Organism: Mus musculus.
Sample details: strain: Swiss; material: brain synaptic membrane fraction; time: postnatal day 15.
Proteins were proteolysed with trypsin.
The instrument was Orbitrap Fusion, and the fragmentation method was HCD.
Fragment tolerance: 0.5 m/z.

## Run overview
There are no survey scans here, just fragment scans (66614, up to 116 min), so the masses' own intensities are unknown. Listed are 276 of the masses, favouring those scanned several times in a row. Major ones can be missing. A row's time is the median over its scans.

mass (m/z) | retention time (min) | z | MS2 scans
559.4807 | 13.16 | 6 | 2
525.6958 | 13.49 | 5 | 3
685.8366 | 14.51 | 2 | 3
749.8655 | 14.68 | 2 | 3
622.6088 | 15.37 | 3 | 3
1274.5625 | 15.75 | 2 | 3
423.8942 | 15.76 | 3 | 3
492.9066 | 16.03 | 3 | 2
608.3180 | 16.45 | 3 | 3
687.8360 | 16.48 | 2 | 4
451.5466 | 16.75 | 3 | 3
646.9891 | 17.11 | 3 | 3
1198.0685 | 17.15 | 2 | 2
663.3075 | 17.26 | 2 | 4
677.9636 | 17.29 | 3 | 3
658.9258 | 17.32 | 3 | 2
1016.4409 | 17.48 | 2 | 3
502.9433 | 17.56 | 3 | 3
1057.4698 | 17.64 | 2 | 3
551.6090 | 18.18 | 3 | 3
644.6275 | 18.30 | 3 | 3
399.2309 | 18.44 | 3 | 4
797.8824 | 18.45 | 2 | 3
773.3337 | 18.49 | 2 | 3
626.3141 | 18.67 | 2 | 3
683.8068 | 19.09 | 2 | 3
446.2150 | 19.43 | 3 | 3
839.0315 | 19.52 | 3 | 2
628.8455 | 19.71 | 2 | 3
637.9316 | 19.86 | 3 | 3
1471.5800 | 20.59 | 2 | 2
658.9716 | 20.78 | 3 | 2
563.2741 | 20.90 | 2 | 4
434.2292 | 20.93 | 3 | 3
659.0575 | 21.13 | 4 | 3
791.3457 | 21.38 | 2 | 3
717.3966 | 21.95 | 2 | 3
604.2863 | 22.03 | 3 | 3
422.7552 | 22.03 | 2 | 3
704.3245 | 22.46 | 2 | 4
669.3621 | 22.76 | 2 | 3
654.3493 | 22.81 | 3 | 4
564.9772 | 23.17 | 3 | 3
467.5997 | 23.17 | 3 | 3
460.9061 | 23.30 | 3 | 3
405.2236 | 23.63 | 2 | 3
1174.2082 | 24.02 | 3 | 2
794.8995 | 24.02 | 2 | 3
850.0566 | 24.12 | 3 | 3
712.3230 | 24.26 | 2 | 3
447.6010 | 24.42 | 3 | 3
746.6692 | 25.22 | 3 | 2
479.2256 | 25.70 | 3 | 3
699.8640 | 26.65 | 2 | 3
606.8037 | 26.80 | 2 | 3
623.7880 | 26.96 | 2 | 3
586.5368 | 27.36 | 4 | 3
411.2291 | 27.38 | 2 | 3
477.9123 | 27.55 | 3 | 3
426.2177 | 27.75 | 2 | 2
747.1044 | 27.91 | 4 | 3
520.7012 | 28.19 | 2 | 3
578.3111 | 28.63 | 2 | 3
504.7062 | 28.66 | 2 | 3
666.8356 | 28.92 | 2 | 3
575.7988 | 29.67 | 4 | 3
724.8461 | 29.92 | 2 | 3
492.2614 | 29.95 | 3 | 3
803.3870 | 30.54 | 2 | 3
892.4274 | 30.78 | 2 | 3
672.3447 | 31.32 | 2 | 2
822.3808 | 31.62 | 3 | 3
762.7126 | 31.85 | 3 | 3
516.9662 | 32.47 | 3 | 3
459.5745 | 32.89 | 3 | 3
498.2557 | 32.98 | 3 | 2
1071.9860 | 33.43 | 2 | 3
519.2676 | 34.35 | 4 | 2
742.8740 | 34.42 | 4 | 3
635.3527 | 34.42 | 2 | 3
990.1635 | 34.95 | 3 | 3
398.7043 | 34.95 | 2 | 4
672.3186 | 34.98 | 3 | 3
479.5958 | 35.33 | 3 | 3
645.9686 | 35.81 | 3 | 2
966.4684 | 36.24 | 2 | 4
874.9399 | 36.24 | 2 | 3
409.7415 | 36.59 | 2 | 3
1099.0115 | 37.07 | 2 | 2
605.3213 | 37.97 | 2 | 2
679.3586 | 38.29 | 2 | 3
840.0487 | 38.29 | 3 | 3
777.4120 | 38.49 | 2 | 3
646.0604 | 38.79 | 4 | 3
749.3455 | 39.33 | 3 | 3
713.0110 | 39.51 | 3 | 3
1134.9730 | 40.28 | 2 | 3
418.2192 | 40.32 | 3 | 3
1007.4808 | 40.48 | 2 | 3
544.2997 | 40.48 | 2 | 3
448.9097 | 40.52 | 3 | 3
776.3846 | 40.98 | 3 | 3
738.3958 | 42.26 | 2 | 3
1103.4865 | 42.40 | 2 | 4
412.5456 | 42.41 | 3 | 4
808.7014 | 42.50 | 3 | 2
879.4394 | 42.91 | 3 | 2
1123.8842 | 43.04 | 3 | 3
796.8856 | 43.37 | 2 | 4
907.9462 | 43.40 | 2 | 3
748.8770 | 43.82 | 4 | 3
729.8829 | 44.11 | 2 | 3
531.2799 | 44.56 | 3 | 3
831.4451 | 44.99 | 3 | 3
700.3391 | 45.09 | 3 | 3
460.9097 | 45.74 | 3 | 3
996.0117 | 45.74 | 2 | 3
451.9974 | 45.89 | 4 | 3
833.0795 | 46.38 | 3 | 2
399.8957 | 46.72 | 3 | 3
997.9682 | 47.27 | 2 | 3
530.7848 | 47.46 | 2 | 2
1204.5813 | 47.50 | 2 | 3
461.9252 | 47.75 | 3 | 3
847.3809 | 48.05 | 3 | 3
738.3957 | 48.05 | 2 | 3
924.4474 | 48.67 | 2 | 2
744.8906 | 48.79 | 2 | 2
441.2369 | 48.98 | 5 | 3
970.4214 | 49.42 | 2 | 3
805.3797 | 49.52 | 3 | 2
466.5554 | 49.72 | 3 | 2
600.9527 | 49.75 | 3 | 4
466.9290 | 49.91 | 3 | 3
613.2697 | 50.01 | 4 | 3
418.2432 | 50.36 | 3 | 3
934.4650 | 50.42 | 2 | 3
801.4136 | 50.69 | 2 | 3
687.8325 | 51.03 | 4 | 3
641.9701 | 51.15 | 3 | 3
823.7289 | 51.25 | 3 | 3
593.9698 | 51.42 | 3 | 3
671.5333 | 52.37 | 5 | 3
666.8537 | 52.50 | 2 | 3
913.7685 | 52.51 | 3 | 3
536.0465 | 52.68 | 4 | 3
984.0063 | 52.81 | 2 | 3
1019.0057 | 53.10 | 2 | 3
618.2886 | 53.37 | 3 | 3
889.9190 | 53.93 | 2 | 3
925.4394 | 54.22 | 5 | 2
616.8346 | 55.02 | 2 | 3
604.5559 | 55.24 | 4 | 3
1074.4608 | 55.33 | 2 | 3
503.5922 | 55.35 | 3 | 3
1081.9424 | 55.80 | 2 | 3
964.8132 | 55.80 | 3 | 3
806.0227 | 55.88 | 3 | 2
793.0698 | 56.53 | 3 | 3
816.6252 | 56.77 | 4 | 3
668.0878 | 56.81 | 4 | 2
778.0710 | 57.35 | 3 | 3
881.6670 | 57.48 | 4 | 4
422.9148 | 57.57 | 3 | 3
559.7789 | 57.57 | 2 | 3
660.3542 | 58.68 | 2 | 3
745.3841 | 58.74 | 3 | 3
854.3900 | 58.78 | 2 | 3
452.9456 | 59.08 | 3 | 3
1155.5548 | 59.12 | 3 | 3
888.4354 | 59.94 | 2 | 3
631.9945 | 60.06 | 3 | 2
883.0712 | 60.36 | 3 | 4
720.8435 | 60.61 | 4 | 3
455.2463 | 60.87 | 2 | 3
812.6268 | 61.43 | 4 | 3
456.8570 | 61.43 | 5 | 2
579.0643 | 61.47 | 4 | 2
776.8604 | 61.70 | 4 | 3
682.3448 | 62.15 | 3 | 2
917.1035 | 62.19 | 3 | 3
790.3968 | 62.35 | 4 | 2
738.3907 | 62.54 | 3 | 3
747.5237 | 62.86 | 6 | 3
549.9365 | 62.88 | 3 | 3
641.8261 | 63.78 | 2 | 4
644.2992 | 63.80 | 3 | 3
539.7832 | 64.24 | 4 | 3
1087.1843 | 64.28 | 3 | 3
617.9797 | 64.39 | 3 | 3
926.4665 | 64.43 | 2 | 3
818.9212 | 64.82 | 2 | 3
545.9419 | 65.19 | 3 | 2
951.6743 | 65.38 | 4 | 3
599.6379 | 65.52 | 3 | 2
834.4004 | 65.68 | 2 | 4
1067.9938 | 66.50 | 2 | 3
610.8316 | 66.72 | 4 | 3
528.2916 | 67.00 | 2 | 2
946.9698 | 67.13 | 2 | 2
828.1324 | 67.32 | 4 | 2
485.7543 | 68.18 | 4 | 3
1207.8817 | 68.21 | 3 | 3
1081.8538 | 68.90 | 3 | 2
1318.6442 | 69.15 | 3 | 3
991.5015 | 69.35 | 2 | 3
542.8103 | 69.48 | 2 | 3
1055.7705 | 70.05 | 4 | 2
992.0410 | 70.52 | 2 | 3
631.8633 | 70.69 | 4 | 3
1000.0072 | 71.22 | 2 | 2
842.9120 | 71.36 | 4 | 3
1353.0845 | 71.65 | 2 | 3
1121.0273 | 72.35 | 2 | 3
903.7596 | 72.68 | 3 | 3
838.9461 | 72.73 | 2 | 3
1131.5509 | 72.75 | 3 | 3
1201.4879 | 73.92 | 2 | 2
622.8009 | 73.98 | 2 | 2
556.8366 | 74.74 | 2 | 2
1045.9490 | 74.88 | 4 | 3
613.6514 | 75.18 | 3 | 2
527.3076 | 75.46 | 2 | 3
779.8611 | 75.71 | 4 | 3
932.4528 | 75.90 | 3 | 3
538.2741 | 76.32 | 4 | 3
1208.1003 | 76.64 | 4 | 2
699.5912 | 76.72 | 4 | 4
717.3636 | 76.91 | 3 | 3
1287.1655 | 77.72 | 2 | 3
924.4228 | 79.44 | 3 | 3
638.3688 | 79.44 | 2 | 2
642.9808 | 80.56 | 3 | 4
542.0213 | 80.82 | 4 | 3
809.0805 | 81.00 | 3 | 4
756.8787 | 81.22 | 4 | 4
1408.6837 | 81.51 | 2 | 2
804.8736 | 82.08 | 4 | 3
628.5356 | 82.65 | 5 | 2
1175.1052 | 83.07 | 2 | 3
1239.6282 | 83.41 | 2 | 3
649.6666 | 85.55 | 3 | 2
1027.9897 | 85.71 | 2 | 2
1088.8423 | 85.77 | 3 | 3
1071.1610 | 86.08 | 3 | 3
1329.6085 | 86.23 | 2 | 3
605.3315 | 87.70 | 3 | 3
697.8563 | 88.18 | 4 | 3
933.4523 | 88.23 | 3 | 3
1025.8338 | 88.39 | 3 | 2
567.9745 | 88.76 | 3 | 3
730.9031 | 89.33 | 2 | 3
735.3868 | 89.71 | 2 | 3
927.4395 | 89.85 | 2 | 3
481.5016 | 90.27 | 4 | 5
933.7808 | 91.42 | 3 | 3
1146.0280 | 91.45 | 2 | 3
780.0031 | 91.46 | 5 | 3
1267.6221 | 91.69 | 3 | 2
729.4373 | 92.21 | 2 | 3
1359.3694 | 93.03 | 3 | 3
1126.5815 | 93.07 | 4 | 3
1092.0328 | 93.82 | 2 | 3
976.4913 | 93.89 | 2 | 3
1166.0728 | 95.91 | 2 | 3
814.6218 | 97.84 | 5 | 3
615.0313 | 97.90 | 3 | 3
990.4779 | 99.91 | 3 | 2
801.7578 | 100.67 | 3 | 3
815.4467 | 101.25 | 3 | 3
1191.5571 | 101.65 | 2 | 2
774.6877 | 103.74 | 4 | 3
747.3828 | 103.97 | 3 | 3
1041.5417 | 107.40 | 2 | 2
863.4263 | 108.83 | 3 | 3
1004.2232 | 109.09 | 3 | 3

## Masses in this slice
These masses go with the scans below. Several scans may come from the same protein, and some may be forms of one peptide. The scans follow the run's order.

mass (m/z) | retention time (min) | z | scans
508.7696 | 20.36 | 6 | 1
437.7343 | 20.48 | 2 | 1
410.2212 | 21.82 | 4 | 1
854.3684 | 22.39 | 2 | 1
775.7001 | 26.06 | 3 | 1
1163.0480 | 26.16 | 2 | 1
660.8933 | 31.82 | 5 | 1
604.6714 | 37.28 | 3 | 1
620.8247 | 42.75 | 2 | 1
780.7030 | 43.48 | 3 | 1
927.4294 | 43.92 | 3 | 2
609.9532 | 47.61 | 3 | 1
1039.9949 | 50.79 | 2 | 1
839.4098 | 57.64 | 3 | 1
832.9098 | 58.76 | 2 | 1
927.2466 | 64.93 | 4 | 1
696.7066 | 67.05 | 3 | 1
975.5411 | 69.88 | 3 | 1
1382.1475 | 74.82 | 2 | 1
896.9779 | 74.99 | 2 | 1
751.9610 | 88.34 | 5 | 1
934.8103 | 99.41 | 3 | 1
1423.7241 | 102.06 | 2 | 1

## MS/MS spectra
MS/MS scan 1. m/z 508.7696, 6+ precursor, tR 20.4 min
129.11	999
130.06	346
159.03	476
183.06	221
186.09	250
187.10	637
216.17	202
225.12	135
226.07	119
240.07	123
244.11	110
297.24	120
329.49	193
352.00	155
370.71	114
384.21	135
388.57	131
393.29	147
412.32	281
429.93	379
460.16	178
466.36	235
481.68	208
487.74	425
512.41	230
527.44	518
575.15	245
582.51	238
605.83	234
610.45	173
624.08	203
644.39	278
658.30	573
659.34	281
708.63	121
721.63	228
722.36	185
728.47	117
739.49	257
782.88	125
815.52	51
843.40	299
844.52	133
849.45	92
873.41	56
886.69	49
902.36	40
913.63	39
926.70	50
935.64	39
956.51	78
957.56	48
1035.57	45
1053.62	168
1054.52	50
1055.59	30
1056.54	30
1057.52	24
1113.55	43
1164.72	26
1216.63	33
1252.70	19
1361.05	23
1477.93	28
Fragment assignments: y5 at 658.30 | y7 +GK at 843.40 | y8 +L at 956.51 | y9 +P at 1053.62 | y9^2 at 527.44 | y13 at 1477.93 | y13^2 at 739.49 | y14^2 +S at 782.88 | y17^2 +PAH at 935.64 | y17^3 at 624.08 | b2 +SQ at 216.17 | b6 at 722.36 | y10-NH3 at 1164.72 | y17-H2O^2 at 926.70 | y5 13C at 659.34 | y7 13C at 844.52 | y8 13C at 957.56 | y9 13C at 1054.52
Top candidate: SQQQLHSPALSPAHSPAKQPLGKPEQER at M+1
Certainty: 0.90

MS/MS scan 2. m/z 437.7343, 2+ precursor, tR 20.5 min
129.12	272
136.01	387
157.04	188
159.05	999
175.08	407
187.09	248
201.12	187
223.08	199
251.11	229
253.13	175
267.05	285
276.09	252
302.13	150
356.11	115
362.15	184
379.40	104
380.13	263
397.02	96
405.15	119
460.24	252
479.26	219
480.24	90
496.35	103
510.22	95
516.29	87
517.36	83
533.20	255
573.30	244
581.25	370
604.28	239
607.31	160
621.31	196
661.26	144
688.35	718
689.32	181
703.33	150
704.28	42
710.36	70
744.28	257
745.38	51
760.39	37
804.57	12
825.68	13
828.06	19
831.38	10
Fragment assignments: y1 +R at 175.08 | y2 +T at 276.09 | y4 +SP at 460.24 | y5 +I at 573.30 | y6 +D at 688.35 | b2 +SV at 187.09 | b3 +D at 302.13 | y1-H2O at 157.04 | b6-H2O at 581.25 | a2 at 159.05 | y6 13C at 689.32
Top candidate: SVDISPTR
Certainty: 0.95

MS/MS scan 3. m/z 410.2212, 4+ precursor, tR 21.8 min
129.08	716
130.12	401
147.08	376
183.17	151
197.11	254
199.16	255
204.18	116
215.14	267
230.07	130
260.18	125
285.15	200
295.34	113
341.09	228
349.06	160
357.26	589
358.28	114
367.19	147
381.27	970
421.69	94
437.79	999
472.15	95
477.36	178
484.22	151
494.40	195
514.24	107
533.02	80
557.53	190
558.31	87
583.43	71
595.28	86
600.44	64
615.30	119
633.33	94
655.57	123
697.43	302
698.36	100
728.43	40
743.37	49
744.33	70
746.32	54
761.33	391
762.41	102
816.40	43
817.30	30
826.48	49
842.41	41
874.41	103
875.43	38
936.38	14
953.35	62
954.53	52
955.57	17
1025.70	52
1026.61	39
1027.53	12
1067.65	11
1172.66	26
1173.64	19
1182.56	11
Fragment assignments: y1 +K at 147.08 | y2 +L at 260.18 | y3 +P at 357.26 | y4 +D at 472.15 | y5 +Q at 600.44 | y6 +P at 697.43 | y7 +E at 826.48 | y9 +AK at 1025.70 | y10 +F at 1172.66 | y11^2 +H at 655.57 | b13^2 at 746.32 | y1-H2O at 129.08 | y5-NH3 at 583.43 | b2-H2O at 183.17 | b5-H2O at 595.28 | y3 13C at 358.28 | y6 13C at 698.36 | y9 13C at 1026.61 | y10 13C at 1173.64
Top candidate: VTQHFAKEPQDPLK
Certainty: 0.99

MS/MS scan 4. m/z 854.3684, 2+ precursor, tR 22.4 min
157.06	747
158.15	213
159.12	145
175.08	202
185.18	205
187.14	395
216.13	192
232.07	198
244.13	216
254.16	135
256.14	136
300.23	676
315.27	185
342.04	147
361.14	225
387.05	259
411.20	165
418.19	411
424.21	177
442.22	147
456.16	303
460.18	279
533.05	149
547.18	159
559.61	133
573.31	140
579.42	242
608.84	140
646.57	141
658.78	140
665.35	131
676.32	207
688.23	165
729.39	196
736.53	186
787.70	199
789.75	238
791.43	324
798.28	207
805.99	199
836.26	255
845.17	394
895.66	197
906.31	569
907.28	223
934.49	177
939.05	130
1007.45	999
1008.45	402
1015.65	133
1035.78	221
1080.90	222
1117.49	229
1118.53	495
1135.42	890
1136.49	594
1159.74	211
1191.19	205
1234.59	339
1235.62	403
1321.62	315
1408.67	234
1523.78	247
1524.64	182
Fragment assignments: y1 +R at 175.08 | y2 +G at 232.07 | y3 +E at 361.14 | y4 +G at 418.19 | y5 +E at 547.18 | y6 +E at 676.32 | y7 +D at 791.43 | y8 +D at 906.31 | y9 +T at 1007.45 | y10 +Q at 1135.42 | y11 +V at 1234.59 | y12 +S at 1321.62 | y13 +S at 1408.67 | y14 +D at 1523.78 | b2 +IA at 185.18 | b3 +D at 300.23 | b4 +S at 387.05 | b6 +SV at 573.31 | y10-H2O at 1117.49 | b5-H2O at 456.16 | a2 or y1-H2O at 157.06 | precursor-H2O^2 at 845.17 | y8 13C at 907.28 | y9 13C at 1008.45 | y10 13C at 1136.49 | y14 13C at 1524.64
Top candidate: IADSSVQTDDEEGEGR
Certainty: 0.99

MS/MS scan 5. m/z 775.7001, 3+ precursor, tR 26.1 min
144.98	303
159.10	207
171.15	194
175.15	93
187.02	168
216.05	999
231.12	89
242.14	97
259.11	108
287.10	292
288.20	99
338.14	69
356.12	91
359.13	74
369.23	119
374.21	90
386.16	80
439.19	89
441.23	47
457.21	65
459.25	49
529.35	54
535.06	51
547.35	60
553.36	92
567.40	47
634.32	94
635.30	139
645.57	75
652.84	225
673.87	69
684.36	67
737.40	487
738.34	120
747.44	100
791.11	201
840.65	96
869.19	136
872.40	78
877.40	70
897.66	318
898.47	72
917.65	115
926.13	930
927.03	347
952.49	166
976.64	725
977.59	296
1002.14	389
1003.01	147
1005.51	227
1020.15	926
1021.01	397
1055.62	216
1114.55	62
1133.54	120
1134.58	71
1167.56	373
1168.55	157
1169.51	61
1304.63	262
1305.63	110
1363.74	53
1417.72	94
Fragment assignments: y1 +R at 175.15 | y2 +Y at 338.14 | y4 +SQ at 553.36 | y6 +PS at 737.40 | y6^2 at 369.23 | y8 +SQ at 952.49 | y10 +SQ at 1167.56 | y11 +H at 1304.63 | y11^2 at 652.84 | y12 +L at 1417.72 | y13^2 +Y at 791.11 | y14^2 +V at 840.65 | y15^2 +G at 869.19 | y16^2 +G at 897.66 | y17^2 +G at 926.13 | y18^2 +T at 976.64 | y19^2 +S at 1020.15 | y20^2 +A at 1055.62 | b2 +SG at 144.98 | b3 +A at 216.05 | b4 +A at 287.10 | b5 +S at 374.21 | b5-H2O at 356.12 | b6-H2O at 457.21 | a4 at 259.11 | y6 13C at 738.34 | y10 13C at 1168.55 | y11 13C at 1305.63
Top candidate: SGAASTGGGVYLHSQSQPSSQYR
Certainty: 0.99

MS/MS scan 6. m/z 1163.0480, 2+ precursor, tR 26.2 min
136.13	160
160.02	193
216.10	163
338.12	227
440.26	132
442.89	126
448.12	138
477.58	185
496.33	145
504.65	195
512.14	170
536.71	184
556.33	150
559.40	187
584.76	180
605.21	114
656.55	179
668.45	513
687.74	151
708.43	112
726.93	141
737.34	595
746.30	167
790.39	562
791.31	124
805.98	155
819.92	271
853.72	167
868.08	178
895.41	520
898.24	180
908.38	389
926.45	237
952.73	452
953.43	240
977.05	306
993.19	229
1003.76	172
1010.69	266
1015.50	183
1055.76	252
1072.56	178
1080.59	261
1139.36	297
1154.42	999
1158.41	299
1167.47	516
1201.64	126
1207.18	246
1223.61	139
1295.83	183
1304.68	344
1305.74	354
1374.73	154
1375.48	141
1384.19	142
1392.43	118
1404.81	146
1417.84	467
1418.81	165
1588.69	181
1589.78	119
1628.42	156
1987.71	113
Same neutral mass as scan 5, at another charge and at about the same time. Recurring here: that scan's b3, y2, y6, y8, y10, y11, y12 and y20^2.
Fragment assignments: y2 +YR at 338.12 | y6 at 737.34 | y8 +SQ at 952.73 | y9 +Q at 1080.59 | y10 +S at 1167.47 | y11 +H at 1304.68 | y12 +L at 1417.84 | y20^2 at 1055.76 | b3 +SGA at 216.10 | b11 at 908.38 | b13 +LH at 1158.41 | b17 at 1588.69 | b21 at 1987.71 | y3-H2O at 448.12 | precursor-H2O^2 at 1154.42 | immonium Y at 136.13 | y11 13C at 1305.74 | y12 13C at 1418.81 | b17 13C at 1589.78
Top candidate: SGAASTGGGVYLHSQSQPSSQYR
Certainty: 0.90

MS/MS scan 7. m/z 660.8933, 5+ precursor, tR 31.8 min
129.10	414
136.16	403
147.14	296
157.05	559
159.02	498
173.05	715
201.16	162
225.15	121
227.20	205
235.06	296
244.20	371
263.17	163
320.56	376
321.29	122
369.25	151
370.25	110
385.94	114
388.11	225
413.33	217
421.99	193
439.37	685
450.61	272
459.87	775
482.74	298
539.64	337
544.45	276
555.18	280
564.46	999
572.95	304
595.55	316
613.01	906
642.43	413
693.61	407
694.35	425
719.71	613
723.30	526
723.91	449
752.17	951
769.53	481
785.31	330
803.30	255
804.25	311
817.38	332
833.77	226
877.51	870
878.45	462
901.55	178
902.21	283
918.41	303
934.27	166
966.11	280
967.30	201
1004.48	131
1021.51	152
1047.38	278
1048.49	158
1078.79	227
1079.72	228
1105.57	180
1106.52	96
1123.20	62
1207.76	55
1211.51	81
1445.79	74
Fragment assignments: y1 +K at 147.14 | y12 at 1211.51 | y14 +PH at 1445.79 | y14^2 at 723.30 | y14^3 at 482.74 | y17^2 +GLW at 901.55 | y20^3 +PEE at 719.71 | y21^3 +P at 752.17 | y23^3 +DE at 833.77 | b2 +HS at 225.15 | b3 +Y at 388.11 | b4^2 +H at 263.17 | b5^2 +D at 320.56 | b6 +Y at 803.30 | b7 +D at 918.41 | b7^2 at 459.87 | b8 +E at 1047.38 | b9^2 +P at 572.95 | y1-H2O at 129.10 | y2-NH3 at 201.16 | y19-H2O^2 at 1021.51 | b6-H2O at 785.31 | immonium Y at 136.16 | immonium W at 159.02 | b8 13C at 1048.49
Top candidate: HSYHDYDEPPEEGLWPHDEGGPGRHTSAK
Certainty: 0.99

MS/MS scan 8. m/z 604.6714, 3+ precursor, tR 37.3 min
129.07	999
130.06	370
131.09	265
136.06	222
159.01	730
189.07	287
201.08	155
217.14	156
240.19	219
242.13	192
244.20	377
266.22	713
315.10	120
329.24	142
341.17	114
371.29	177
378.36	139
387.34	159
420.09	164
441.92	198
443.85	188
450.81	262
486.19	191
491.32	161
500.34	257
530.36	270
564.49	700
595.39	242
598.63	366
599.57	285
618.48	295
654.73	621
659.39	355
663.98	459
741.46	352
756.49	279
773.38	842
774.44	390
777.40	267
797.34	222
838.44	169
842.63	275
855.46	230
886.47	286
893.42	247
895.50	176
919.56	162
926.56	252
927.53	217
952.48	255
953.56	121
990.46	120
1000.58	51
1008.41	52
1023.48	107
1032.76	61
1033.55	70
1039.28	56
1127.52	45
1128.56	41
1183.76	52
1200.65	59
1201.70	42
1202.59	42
Fragment assignments: y4 at 530.36 | y5 +E at 659.39 | y6 +N at 773.38 | y6^2 at 387.34 | y7 +I at 886.47 | y7^2 at 443.85 | y10 +ENA at 1200.65 | y14^2 at 842.63 | b6 at 741.46 | b6^2 at 371.29 | b7 +N at 855.46 | b8 +A at 926.56 | y1-H2O at 129.07 | y6-NH3 at 756.49 | y10-NH3 at 1183.76 | b5-NH3 at 595.39 | b7-NH3 at 838.44 | b2 or y2-H2O at 242.13 | precursor-H2O^3 at 598.63 | y6 13C at 774.44 | y10 13C at 1201.70
Top candidate: KLQEIENAINENRIK
Certainty: 0.99

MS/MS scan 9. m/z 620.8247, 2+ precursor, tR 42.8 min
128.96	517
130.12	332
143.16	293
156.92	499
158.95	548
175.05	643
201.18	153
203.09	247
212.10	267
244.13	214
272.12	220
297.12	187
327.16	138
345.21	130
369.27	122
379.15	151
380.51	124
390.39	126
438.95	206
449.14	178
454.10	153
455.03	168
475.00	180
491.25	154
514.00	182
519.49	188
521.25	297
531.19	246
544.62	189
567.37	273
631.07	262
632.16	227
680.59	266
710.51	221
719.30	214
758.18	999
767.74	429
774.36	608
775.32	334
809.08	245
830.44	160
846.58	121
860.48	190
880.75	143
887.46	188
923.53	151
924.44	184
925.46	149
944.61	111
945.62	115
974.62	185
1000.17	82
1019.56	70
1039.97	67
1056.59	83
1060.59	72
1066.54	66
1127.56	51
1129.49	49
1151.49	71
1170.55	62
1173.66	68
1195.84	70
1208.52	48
Fragment assignments: y1 +R at 175.05 | y2 +P at 272.12 | y5 +AMG at 531.19 | y8 +GSV at 774.36 | y9 +L at 887.46 | y10 +G at 944.61 | y11^2 +P at 521.25 | b2 +AA at 143.16 | b4 +GP at 297.12 | b13 at 1066.54 | y13-H2O at 1151.49 | b6-H2O at 449.14 | y8 13C at 775.32
Top candidate: AAGPGLGSVAMGPR
Certainty: 0.75

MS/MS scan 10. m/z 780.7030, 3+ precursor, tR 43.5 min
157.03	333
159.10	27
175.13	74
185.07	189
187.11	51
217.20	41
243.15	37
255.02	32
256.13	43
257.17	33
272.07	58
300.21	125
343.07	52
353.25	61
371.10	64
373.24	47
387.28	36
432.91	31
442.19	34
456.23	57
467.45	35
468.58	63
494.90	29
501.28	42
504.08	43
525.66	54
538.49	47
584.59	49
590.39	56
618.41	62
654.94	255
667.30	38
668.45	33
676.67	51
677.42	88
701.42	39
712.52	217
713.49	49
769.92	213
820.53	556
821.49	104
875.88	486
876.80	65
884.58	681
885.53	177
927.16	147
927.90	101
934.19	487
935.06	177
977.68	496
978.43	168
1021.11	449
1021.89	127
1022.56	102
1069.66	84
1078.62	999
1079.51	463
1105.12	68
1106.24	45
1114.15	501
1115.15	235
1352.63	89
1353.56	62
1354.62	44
Relative to scan 4, the neutral mass is about 632.36 Da heavier. Shared peaks include scan 4's b2, b3, b4 and y1.
Fragment assignments: y1 +R at 175.13 | y7^2 at 432.91 | y11^2 at 654.94 | y12^2 +D at 712.52 | y13^2 +D at 769.92 | y14^2 +T at 820.53 | y15^2 +Q at 884.58 | y16^2 +V at 934.19 | y17^2 +S at 977.68 | y18^2 +S at 1021.11 | y19^2 +D at 1078.62 | y20^2 +A at 1114.15 | b2 +IA at 185.07 | b3 +D at 300.21 | b4 +S at 387.28 | b7 +SVQ at 701.42 | b17^2 at 927.16 | y19-H2O^2 at 1069.66 | y20-H2O^2 at 1105.12 | b5-H2O at 456.23 | a3 at 272.07 | a2 or y1-H2O at 157.03
Top candidate: IADSSVQTDDEEGEGRYLVTR
Certainty: 0.99

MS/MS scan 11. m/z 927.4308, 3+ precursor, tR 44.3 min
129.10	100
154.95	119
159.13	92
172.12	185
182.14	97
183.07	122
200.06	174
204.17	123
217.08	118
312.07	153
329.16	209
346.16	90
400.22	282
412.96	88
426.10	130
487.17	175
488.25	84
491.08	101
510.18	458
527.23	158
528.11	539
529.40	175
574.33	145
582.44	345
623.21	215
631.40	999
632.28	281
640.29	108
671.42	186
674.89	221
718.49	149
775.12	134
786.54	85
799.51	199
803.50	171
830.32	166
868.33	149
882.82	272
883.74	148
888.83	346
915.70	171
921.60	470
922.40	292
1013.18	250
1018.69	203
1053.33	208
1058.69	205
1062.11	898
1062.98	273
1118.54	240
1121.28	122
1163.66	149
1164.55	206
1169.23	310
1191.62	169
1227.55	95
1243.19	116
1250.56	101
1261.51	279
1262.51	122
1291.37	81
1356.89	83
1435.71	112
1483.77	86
Fragment assignments: none made
Top candidate: none found

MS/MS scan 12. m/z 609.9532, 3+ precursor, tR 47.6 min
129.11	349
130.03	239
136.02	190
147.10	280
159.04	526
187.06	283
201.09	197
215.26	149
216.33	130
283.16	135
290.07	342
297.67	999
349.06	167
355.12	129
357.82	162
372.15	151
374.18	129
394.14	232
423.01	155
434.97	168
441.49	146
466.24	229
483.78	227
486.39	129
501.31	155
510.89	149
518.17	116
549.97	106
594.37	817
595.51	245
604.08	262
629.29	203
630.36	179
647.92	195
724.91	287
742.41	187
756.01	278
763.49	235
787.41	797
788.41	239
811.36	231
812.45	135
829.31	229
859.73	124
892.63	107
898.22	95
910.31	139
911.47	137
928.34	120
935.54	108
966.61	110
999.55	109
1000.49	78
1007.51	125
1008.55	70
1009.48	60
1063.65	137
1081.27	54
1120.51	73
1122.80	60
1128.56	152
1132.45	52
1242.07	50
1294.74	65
Fragment assignments: y1 +K at 147.10 | y3 +KV at 374.18 | y6 +PYE at 763.49 | y7 +E at 892.63 | y8 +D at 1007.51 | y9 +L at 1120.51 | y11 +SS at 1294.74 | y11^2 at 647.92 | y13^2 +SE at 756.01 | y1-H2O at 129.11 | y4-NH3 at 486.39 | a2 at 290.07 | immonium Y at 136.02 | immonium W at 159.04 | y8 13C at 1008.55
Top candidate: MWSESSLDEPYEKVK
Certainty: 0.99

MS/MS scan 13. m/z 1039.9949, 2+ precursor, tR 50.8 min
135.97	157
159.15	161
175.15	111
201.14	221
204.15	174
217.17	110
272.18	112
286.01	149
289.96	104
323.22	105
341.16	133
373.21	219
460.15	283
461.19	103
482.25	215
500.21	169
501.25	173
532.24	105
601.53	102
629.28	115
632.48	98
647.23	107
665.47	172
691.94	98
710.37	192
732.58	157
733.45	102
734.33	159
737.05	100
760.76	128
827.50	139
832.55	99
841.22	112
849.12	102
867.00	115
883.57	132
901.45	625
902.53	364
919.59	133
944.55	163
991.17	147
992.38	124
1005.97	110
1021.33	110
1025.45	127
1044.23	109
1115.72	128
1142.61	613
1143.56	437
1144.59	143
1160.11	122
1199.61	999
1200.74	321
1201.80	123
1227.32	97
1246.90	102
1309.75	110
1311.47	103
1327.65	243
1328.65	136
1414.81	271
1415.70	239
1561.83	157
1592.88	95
Fragment assignments: y1 +R at 175.15 | y3 +PT at 373.21 | y4 +S at 460.15 | y6 +TA at 632.48 | y9 +PAT at 901.45 | y12 +PGS at 1142.61 | y13 +G at 1199.61 | y14 +Q at 1327.65 | y15 +S at 1414.81 | y16 +F at 1561.83 | b3 +EVG at 286.01 | b6 +MTF at 665.47 | b5-H2O at 500.21 | b6-H2O at 647.23 | b7-H2O at 734.33 | b9-H2O at 919.59 | a2 at 201.14 | y4 13C at 461.19 | y9 13C at 902.53 | y12 13C at 1143.56 | y13 13C at 1200.74 | y15 13C at 1415.70
Top candidate: EVGMTFSQGPGSPATTASPTR
Certainty: 0.99

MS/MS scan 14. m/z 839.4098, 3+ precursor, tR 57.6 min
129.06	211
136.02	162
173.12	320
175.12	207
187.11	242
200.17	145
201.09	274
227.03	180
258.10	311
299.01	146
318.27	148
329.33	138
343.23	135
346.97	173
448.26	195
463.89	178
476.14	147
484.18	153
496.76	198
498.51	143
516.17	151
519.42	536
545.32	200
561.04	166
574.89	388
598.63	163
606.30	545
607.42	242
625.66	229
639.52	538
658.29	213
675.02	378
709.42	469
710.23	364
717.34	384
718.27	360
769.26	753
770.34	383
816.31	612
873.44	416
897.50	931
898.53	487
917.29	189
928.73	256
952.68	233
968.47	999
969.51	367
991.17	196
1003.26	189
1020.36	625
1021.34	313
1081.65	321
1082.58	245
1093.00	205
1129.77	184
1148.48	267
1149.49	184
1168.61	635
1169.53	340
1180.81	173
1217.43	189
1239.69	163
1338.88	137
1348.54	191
Fragment assignments: y1 +R at 175.12 | y4 +TTA at 448.26 | y5 +A at 519.42 | y6 +S at 606.30 | y7 +Y at 769.26 | y8 +Q at 897.50 | y9 +A at 968.47 | y10 +L at 1081.65 | y11 +S at 1168.61 | y12 +A at 1239.69 | b3 +YGP at 318.27 | b7 at 717.34 | b8 +V at 816.31 | b9 +G at 873.44 | b10 +F at 1020.36 | b11^2 +Q at 574.89 | b12^2 +E at 639.52 | b13 +A at 1348.54 | b13^2 at 675.02 | b14-H2O^2 at 709.42 | b11 or y22^2 at 1148.48 | immonium Y at 136.02 | y6 13C at 607.42 | y7 13C at 770.34 | y8 13C at 898.53 | y9 13C at 969.51 | b10 13C at 1021.34 | y10 13C at 1082.58 | y11 13C at 1169.53
Top candidate: YGPRGDAVGFQEASLAQYSATTAR
Certainty: 0.99

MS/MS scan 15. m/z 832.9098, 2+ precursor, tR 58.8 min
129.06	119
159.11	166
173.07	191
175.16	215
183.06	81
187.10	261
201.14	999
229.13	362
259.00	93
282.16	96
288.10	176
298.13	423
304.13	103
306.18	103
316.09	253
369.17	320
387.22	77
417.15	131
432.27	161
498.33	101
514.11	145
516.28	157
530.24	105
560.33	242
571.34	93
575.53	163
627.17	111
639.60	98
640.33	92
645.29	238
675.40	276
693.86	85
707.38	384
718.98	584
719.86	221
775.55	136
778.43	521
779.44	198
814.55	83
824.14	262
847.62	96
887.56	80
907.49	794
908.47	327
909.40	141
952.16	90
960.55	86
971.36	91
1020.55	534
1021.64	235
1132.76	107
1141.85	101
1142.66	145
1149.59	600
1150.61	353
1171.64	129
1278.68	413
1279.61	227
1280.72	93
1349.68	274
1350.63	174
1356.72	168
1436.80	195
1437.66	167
Fragment assignments: y1 +R at 175.16 | y2 +E at 304.13 | y3 +K at 432.27 | y4 +Q at 560.33 | y5 +F at 707.38 | y6 +A at 778.43 | y7 +E at 907.49 | y8 +L at 1020.55 | y9 +E at 1149.59 | y9^2 at 575.53 | y10 +E at 1278.68 | y11 +A at 1349.68 | y11^2 at 675.40 | y12 +S at 1436.80 | y12^2 at 718.98 | y13^2 +L at 775.55 | b2 +DL at 229.13 | b3 +S at 316.09 | b4 +A at 387.22 | b5 +E at 516.28 | b6 +E at 645.29 | b3-H2O at 298.13 | b4-H2O at 369.17 | b5-H2O at 498.33 | b6-H2O at 627.17 | a2 at 201.14 | a3 at 288.10 | precursor-H2O^2 at 824.14 | y6 13C at 779.44 | y7 13C at 908.47 | y8 13C at 1021.64 | y9 13C at 1150.61 | y10 13C at 1279.61 | y11 13C at 1350.63 | y12 13C at 1437.66
Top candidate: DLSAEELEAFQKER
Certainty: 0.99

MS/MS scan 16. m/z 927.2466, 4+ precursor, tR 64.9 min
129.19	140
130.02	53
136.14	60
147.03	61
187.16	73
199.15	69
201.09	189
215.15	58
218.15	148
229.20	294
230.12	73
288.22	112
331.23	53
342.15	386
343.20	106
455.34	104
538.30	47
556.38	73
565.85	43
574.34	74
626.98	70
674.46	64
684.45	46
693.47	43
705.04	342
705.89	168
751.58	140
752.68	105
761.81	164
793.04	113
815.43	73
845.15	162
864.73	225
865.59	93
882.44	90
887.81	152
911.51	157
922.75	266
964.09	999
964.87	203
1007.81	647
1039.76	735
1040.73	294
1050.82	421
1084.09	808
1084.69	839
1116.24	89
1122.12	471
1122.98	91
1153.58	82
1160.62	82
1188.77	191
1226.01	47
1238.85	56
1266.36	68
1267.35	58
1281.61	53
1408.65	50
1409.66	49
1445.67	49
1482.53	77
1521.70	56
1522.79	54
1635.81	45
Fragment assignments: y2 +LR at 288.22 | y9 at 1050.82 | y10^2 +P at 574.34 | y12^2 +AE at 674.46 | y14^2 +PG at 751.58 | y16^2 +PE at 864.73 | y20^2 at 1039.76 | y22^2 +LK at 1160.62 | y23^2 +G at 1188.77 | y23^3 at 793.04 | y25^3 +GV at 845.15 | y26^3 +Q at 887.81 | y27^3 +A at 911.51 | y29^2 +GT at 1445.67 | y29^3 at 964.09 | y30^3 +M at 1007.81 | y32^3 +TQ at 1084.09 | b2 +DI at 229.20 | b3 +L at 342.15 | b4 +I at 455.34 | b5 +T at 556.38 | b6 +Q at 684.45 | b7 +M at 815.43 | y34-H2O^3 at 1153.58 | b5-H2O at 538.30 | a2 at 201.09 | b18-H2O^2 or b18-NH3^2 at 882.44
Top candidate: DILITQMGTAQGVGLKPGPVPEPGAEPHRATPAELR at M+2
Certainty: 0.98

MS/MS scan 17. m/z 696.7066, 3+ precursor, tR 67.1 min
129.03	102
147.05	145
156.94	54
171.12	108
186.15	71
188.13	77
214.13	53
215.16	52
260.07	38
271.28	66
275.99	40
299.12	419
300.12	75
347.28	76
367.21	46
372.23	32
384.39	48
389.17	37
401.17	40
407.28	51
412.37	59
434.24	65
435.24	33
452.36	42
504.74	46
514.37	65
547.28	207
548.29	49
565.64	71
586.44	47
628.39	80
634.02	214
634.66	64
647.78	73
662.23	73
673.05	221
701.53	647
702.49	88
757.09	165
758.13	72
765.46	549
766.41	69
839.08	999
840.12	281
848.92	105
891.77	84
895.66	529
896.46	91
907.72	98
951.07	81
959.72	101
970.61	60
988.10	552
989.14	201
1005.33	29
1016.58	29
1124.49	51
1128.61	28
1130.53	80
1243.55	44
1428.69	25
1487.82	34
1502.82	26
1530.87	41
Fragment assignments: y1 +K at 147.05 | y2 +L at 260.07 | y3 +S at 347.28 | y4 +S at 434.24 | y5 +L at 547.28 | y6 +D at 662.23 | y13^2 at 673.05 | y14^2 +G at 701.53 | y15^2 +Q at 765.46 | y16^2 +F at 839.08 | y17^2 +L at 895.66 | y18^2 +Q at 959.72 | y19^2 +G at 988.10 | b2 +LG at 171.12 | b3 +Q at 299.12 | b4 +L at 412.37 | y1-H2O at 129.03 | y10-H2O at 1016.58 | y18-H2O^3 at 634.02 | a3 at 271.28 | y5 13C at 548.29
Top candidate: LGQLFQGPGRDSAVDLSSLK
Certainty: 0.99

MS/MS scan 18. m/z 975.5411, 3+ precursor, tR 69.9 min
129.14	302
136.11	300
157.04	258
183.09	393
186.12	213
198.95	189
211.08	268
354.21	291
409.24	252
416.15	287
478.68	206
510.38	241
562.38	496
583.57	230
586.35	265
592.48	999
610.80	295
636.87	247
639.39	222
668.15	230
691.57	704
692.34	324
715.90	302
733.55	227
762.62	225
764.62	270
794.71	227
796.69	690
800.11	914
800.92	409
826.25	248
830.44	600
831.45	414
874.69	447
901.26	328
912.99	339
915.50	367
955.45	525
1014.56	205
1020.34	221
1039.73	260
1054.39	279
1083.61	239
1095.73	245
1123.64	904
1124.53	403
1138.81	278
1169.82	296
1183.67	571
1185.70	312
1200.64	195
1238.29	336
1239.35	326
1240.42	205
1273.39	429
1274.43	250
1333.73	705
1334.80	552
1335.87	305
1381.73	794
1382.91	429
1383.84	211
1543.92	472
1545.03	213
Fragment assignments: y3 +PHR at 409.24 | y7 at 733.55 | y8 +P at 830.44 | y11 +PQQ at 1183.67 | y11^2 at 592.48 | y13 +PT at 1381.73 | y13^2 at 691.57 | y15^2 +PL at 796.69 | y17^2 +PL at 901.26 | b9 at 955.45 | b9^2 at 478.68 | b11 +PA at 1123.64 | b11^2 at 562.38 | b12^2 +P at 610.80 | b13 +L at 1333.73 | b14^2 +P at 715.90 | b15 +L at 1543.92 | y23-H2O^2 at 1169.82 | b6-NH3 at 639.39 | a1 at 129.14 | y1-H2O or y2^2 at 157.04 | b24-NH3^2 or b24-H2O^2 at 1200.64 | y8 13C at 831.45 | b11 13C at 1124.53 | b13 13C at 1334.80 | y13 13C at 1382.91 | b15 13C at 1545.03
Top candidate: RLLEGSLGEPAPLPLPTPQQPPAGVPHR
Certainty: 0.90

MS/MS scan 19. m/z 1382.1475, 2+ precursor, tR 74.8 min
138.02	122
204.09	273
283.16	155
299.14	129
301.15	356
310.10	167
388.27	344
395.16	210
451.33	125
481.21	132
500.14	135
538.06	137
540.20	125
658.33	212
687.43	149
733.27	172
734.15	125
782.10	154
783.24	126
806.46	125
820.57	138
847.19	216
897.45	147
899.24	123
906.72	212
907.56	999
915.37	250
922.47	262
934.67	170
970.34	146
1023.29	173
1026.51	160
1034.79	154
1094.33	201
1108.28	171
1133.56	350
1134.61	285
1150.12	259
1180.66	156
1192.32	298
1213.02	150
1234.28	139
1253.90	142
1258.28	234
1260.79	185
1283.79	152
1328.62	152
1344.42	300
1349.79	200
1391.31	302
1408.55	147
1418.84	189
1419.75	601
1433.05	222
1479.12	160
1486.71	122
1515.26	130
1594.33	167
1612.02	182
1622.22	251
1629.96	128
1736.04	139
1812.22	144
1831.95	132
Fragment assignments: y2 +GK at 204.09 | y3 +P at 301.15 | y4 +S at 388.27 | y7 +PTF at 733.27 | y11 at 1133.56 | y3-H2O at 283.16 | a9 at 922.47 | b13 or y26-H2O^2 at 1344.42 | y11 13C at 1134.61
Top candidate: GYSYFTGSSPPLSPSTPSESPTFSPGK at M+1
Certainty: 0.90

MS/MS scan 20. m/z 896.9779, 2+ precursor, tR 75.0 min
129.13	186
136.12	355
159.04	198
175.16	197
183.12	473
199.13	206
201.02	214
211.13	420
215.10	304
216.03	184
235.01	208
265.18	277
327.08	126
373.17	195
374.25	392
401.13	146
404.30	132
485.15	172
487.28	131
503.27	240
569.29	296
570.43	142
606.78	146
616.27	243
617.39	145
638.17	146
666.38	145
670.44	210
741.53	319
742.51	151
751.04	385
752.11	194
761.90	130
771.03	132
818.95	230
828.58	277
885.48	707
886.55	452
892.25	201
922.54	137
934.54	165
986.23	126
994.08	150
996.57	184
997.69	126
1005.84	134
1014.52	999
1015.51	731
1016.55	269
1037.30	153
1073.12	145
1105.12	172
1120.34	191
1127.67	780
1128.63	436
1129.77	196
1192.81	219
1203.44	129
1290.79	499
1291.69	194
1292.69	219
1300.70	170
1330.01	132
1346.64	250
Fragment assignments: y1 +R at 175.16 | y3 +VV at 373.17 | y5 +PV at 569.29 | y6 +T at 670.44 | y7 +A at 741.53 | y8 +S at 828.58 | y9 +G at 885.48 | y10 +E at 1014.52 | y11 +I at 1127.67 | y12 +Y at 1290.79 | y14^2 +PL at 751.04 | b4 at 503.27 | b5 +Y at 666.38 | y10-H2O at 996.57 | b4-H2O at 485.15 | a2 at 265.18 | immonium Y at 136.12 | y5 13C at 570.43 | y7 13C at 742.51 | y9 13C at 886.55 | y10-H2O 13C at 997.69 | y10 13C at 1015.51 | y11 13C at 1128.63 | y12 13C at 1291.69
Top candidate: EYPLYIEGSATPVVVR
Certainty: 0.99

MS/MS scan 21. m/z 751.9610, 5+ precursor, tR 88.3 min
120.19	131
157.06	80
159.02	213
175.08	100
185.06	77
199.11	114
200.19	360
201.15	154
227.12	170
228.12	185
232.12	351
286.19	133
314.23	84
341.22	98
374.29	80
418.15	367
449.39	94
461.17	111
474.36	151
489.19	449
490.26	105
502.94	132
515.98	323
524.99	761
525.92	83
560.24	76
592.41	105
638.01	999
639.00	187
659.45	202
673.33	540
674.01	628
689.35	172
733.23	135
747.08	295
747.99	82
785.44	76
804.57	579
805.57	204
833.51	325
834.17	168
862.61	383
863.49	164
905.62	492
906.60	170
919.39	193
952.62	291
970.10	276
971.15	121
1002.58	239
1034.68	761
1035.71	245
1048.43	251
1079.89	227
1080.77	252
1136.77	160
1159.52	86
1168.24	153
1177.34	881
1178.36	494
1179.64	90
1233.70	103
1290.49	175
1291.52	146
Fragment assignments: y1 +R at 175.08 | y2 +G at 232.12 | y3 +W at 418.15 | y4 +A at 489.19 | y6 +SL at 689.35 | y8 +DD at 919.39 | y9 +E at 1048.43 | y11 +LE at 1290.49 | b6^2 at 374.29 | b8^2 +SI at 474.36 | b11^2 +TPE at 638.01 | b12^2 +A at 673.33 | b16^2 at 905.62 | b17^2 +E at 970.10 | b18^2 +E at 1034.68 | b21^3 +LGD at 785.44 | b22^2 +I at 1233.70 | y10-H2O at 1159.52 | y1-H2O or b2^2 at 157.06 | b9^2 or y9^2 at 524.99 | b13^2 or b20^3 at 747.08 | b14^2 or y7 at 804.57 | y10 or b21^2 at 1177.34 | immonium F at 120.19 | immonium W at 159.02 | y4 13C at 490.26 | y11 13C at 1291.52
Top candidate: RRPHSLSITPEAFDSDEELGDILEEDDSLAWGR
Certainty: 0.99

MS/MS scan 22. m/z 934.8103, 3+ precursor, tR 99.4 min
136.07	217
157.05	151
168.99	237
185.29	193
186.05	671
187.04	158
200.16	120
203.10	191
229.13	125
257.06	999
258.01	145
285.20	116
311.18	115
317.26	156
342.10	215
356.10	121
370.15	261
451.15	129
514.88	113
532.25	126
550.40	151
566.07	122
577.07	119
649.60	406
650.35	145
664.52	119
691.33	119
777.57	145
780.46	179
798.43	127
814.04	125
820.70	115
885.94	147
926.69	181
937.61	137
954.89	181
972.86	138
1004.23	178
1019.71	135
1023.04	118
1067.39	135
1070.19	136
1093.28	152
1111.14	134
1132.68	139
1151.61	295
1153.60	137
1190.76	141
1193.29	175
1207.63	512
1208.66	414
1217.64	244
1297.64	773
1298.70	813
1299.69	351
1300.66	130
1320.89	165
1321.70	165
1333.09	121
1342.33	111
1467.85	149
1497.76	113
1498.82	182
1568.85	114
Fragment assignments: y3 +AVK at 317.26 | y6 +HYY at 780.46 | y9^2 +YGV at 550.40 | y11 +PT at 1297.64 | y11^2 at 649.60 | y13 +SL at 1497.76 | y14^2 +E at 814.04 | b2 +GQ at 186.05 | b3 +A at 257.06 | b4 +I at 370.15 | b2-NH3 at 168.99 | b5-H2O at 451.15 | a3 or y2-NH3 at 229.13 | immonium Y at 136.07
Top candidate: GQAIVNYMSIVESLPTYGVHYYAVK
Certainty: 0.90

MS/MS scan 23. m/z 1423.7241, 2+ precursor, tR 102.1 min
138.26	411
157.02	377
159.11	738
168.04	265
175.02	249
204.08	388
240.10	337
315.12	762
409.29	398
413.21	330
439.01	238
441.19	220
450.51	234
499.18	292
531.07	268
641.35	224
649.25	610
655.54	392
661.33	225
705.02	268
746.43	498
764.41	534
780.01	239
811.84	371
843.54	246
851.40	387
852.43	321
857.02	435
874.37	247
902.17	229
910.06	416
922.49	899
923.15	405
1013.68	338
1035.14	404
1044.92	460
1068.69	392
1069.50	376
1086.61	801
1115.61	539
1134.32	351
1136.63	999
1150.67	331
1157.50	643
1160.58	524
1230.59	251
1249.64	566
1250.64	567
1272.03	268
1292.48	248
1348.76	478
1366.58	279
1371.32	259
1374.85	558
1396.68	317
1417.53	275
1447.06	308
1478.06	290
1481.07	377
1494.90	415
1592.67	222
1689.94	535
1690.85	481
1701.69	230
Fragment assignments: y1 +R at 175.02 | y6 at 649.25 | y7 +D at 764.41 | y8 +S at 851.40 | y9 +A at 922.49 | y11 +TL at 1136.63 | y12 +I at 1249.64 | y13 +V at 1348.76 | y16 +PIM at 1689.94 | y22^2 at 1160.58 | b5 at 655.54 | b9 at 1086.61 | b10 +A at 1157.50 | immonium W at 159.11 | y16 13C at 1690.85
Top candidate: LVWQQSSQEAPIMVITLASDASSQTR
Certainty: 0.99

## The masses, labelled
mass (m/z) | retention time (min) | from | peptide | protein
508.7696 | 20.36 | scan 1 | SQQQLHSPALSPAHSPAKQPLGKPEQER at M+1 | Bsn
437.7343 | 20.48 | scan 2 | SVDISPTR | Frmd4a
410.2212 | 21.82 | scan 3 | VTQHFAKEPQDPLK | Bsn
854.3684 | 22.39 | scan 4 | IADSSVQTDDEEGEGR | Bsn
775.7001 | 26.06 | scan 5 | SGAASTGGGVYLHSQSQPSSQYR | Frmd4a
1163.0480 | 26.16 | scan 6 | SGAASTGGGVYLHSQSQPSSQYR | Frmd4a
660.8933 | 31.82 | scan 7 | HSYHDYDEPPEEGLWPHDEGGPGRHTSAK | Bsn
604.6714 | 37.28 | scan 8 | KLQEIENAINENRIK | Frmd4a
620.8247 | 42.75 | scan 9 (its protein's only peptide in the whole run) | AAGPGLGSVAMGPR (uncertain) | Arid1a, if the peptide is right (rests on one peptide)
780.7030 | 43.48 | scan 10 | IADSSVQTDDEEGEGRYLVTR | Bsn
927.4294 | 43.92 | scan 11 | not assigned | -
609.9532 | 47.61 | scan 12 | MWSESSLDEPYEKVK | Frmd4a
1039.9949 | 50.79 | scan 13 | EVGMTFSQGPGSPATTASPTR | Bsn
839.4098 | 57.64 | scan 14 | YGPRGDAVGFQEASLAQYSATTAR | Bsn
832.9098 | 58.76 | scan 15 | DLSAEELEAFQKER | Mrpl11
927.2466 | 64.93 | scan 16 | DILITQMGTAQGVGLKPGPVPEPGAEPHRATPAELR at M+2 | Bsn
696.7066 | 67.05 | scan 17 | LGQLFQGPGRDSAVDLSSLK | Bsn
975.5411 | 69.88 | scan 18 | RLLEGSLGEPAPLPLPTPQQPPAGVPHR | Bsn
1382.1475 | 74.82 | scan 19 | GYSYFTGSSPPLSPSTPSESPTFSPGK at M+1 | Bsn
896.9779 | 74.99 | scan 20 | EYPLYIEGSATPVVVR | Frmd4a
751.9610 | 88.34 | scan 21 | RRPHSLSITPEAFDSDEELGDILEEDDSLAWGR | Bsn
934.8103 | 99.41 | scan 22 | GQAIVNYMSIVESLPTYGVHYYAVK | Frmd4a
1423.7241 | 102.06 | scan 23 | LVWQQSSQEAPIMVITLASDASSQTR | Bsn

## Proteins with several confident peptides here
- Scans 1, 3, 4, 7, 10, 13, 14, 16, 17, 18, 19, 21 and 23: 13 peptides of Protein bassoon (Bsn, O88737). These scans cover residues 235-262, 518-545, 775-807, 1353-1366, 1380-1400, 1474-1500, 1548-1573, 1820-1855, 2006-2025, 2078-2101, 2588-2608 and 3623-3651 of its 3942 residues.
- Scans 2, 5, 6, 8, 12, 20 and 22: 6 peptides of FERM domain-containing protein 4A (Frmd4a, Q8BIE6). These scans cover residues 185-209, 491-505, 596-610, 675-682, 793-815 and 818-833 of its 1020 residues.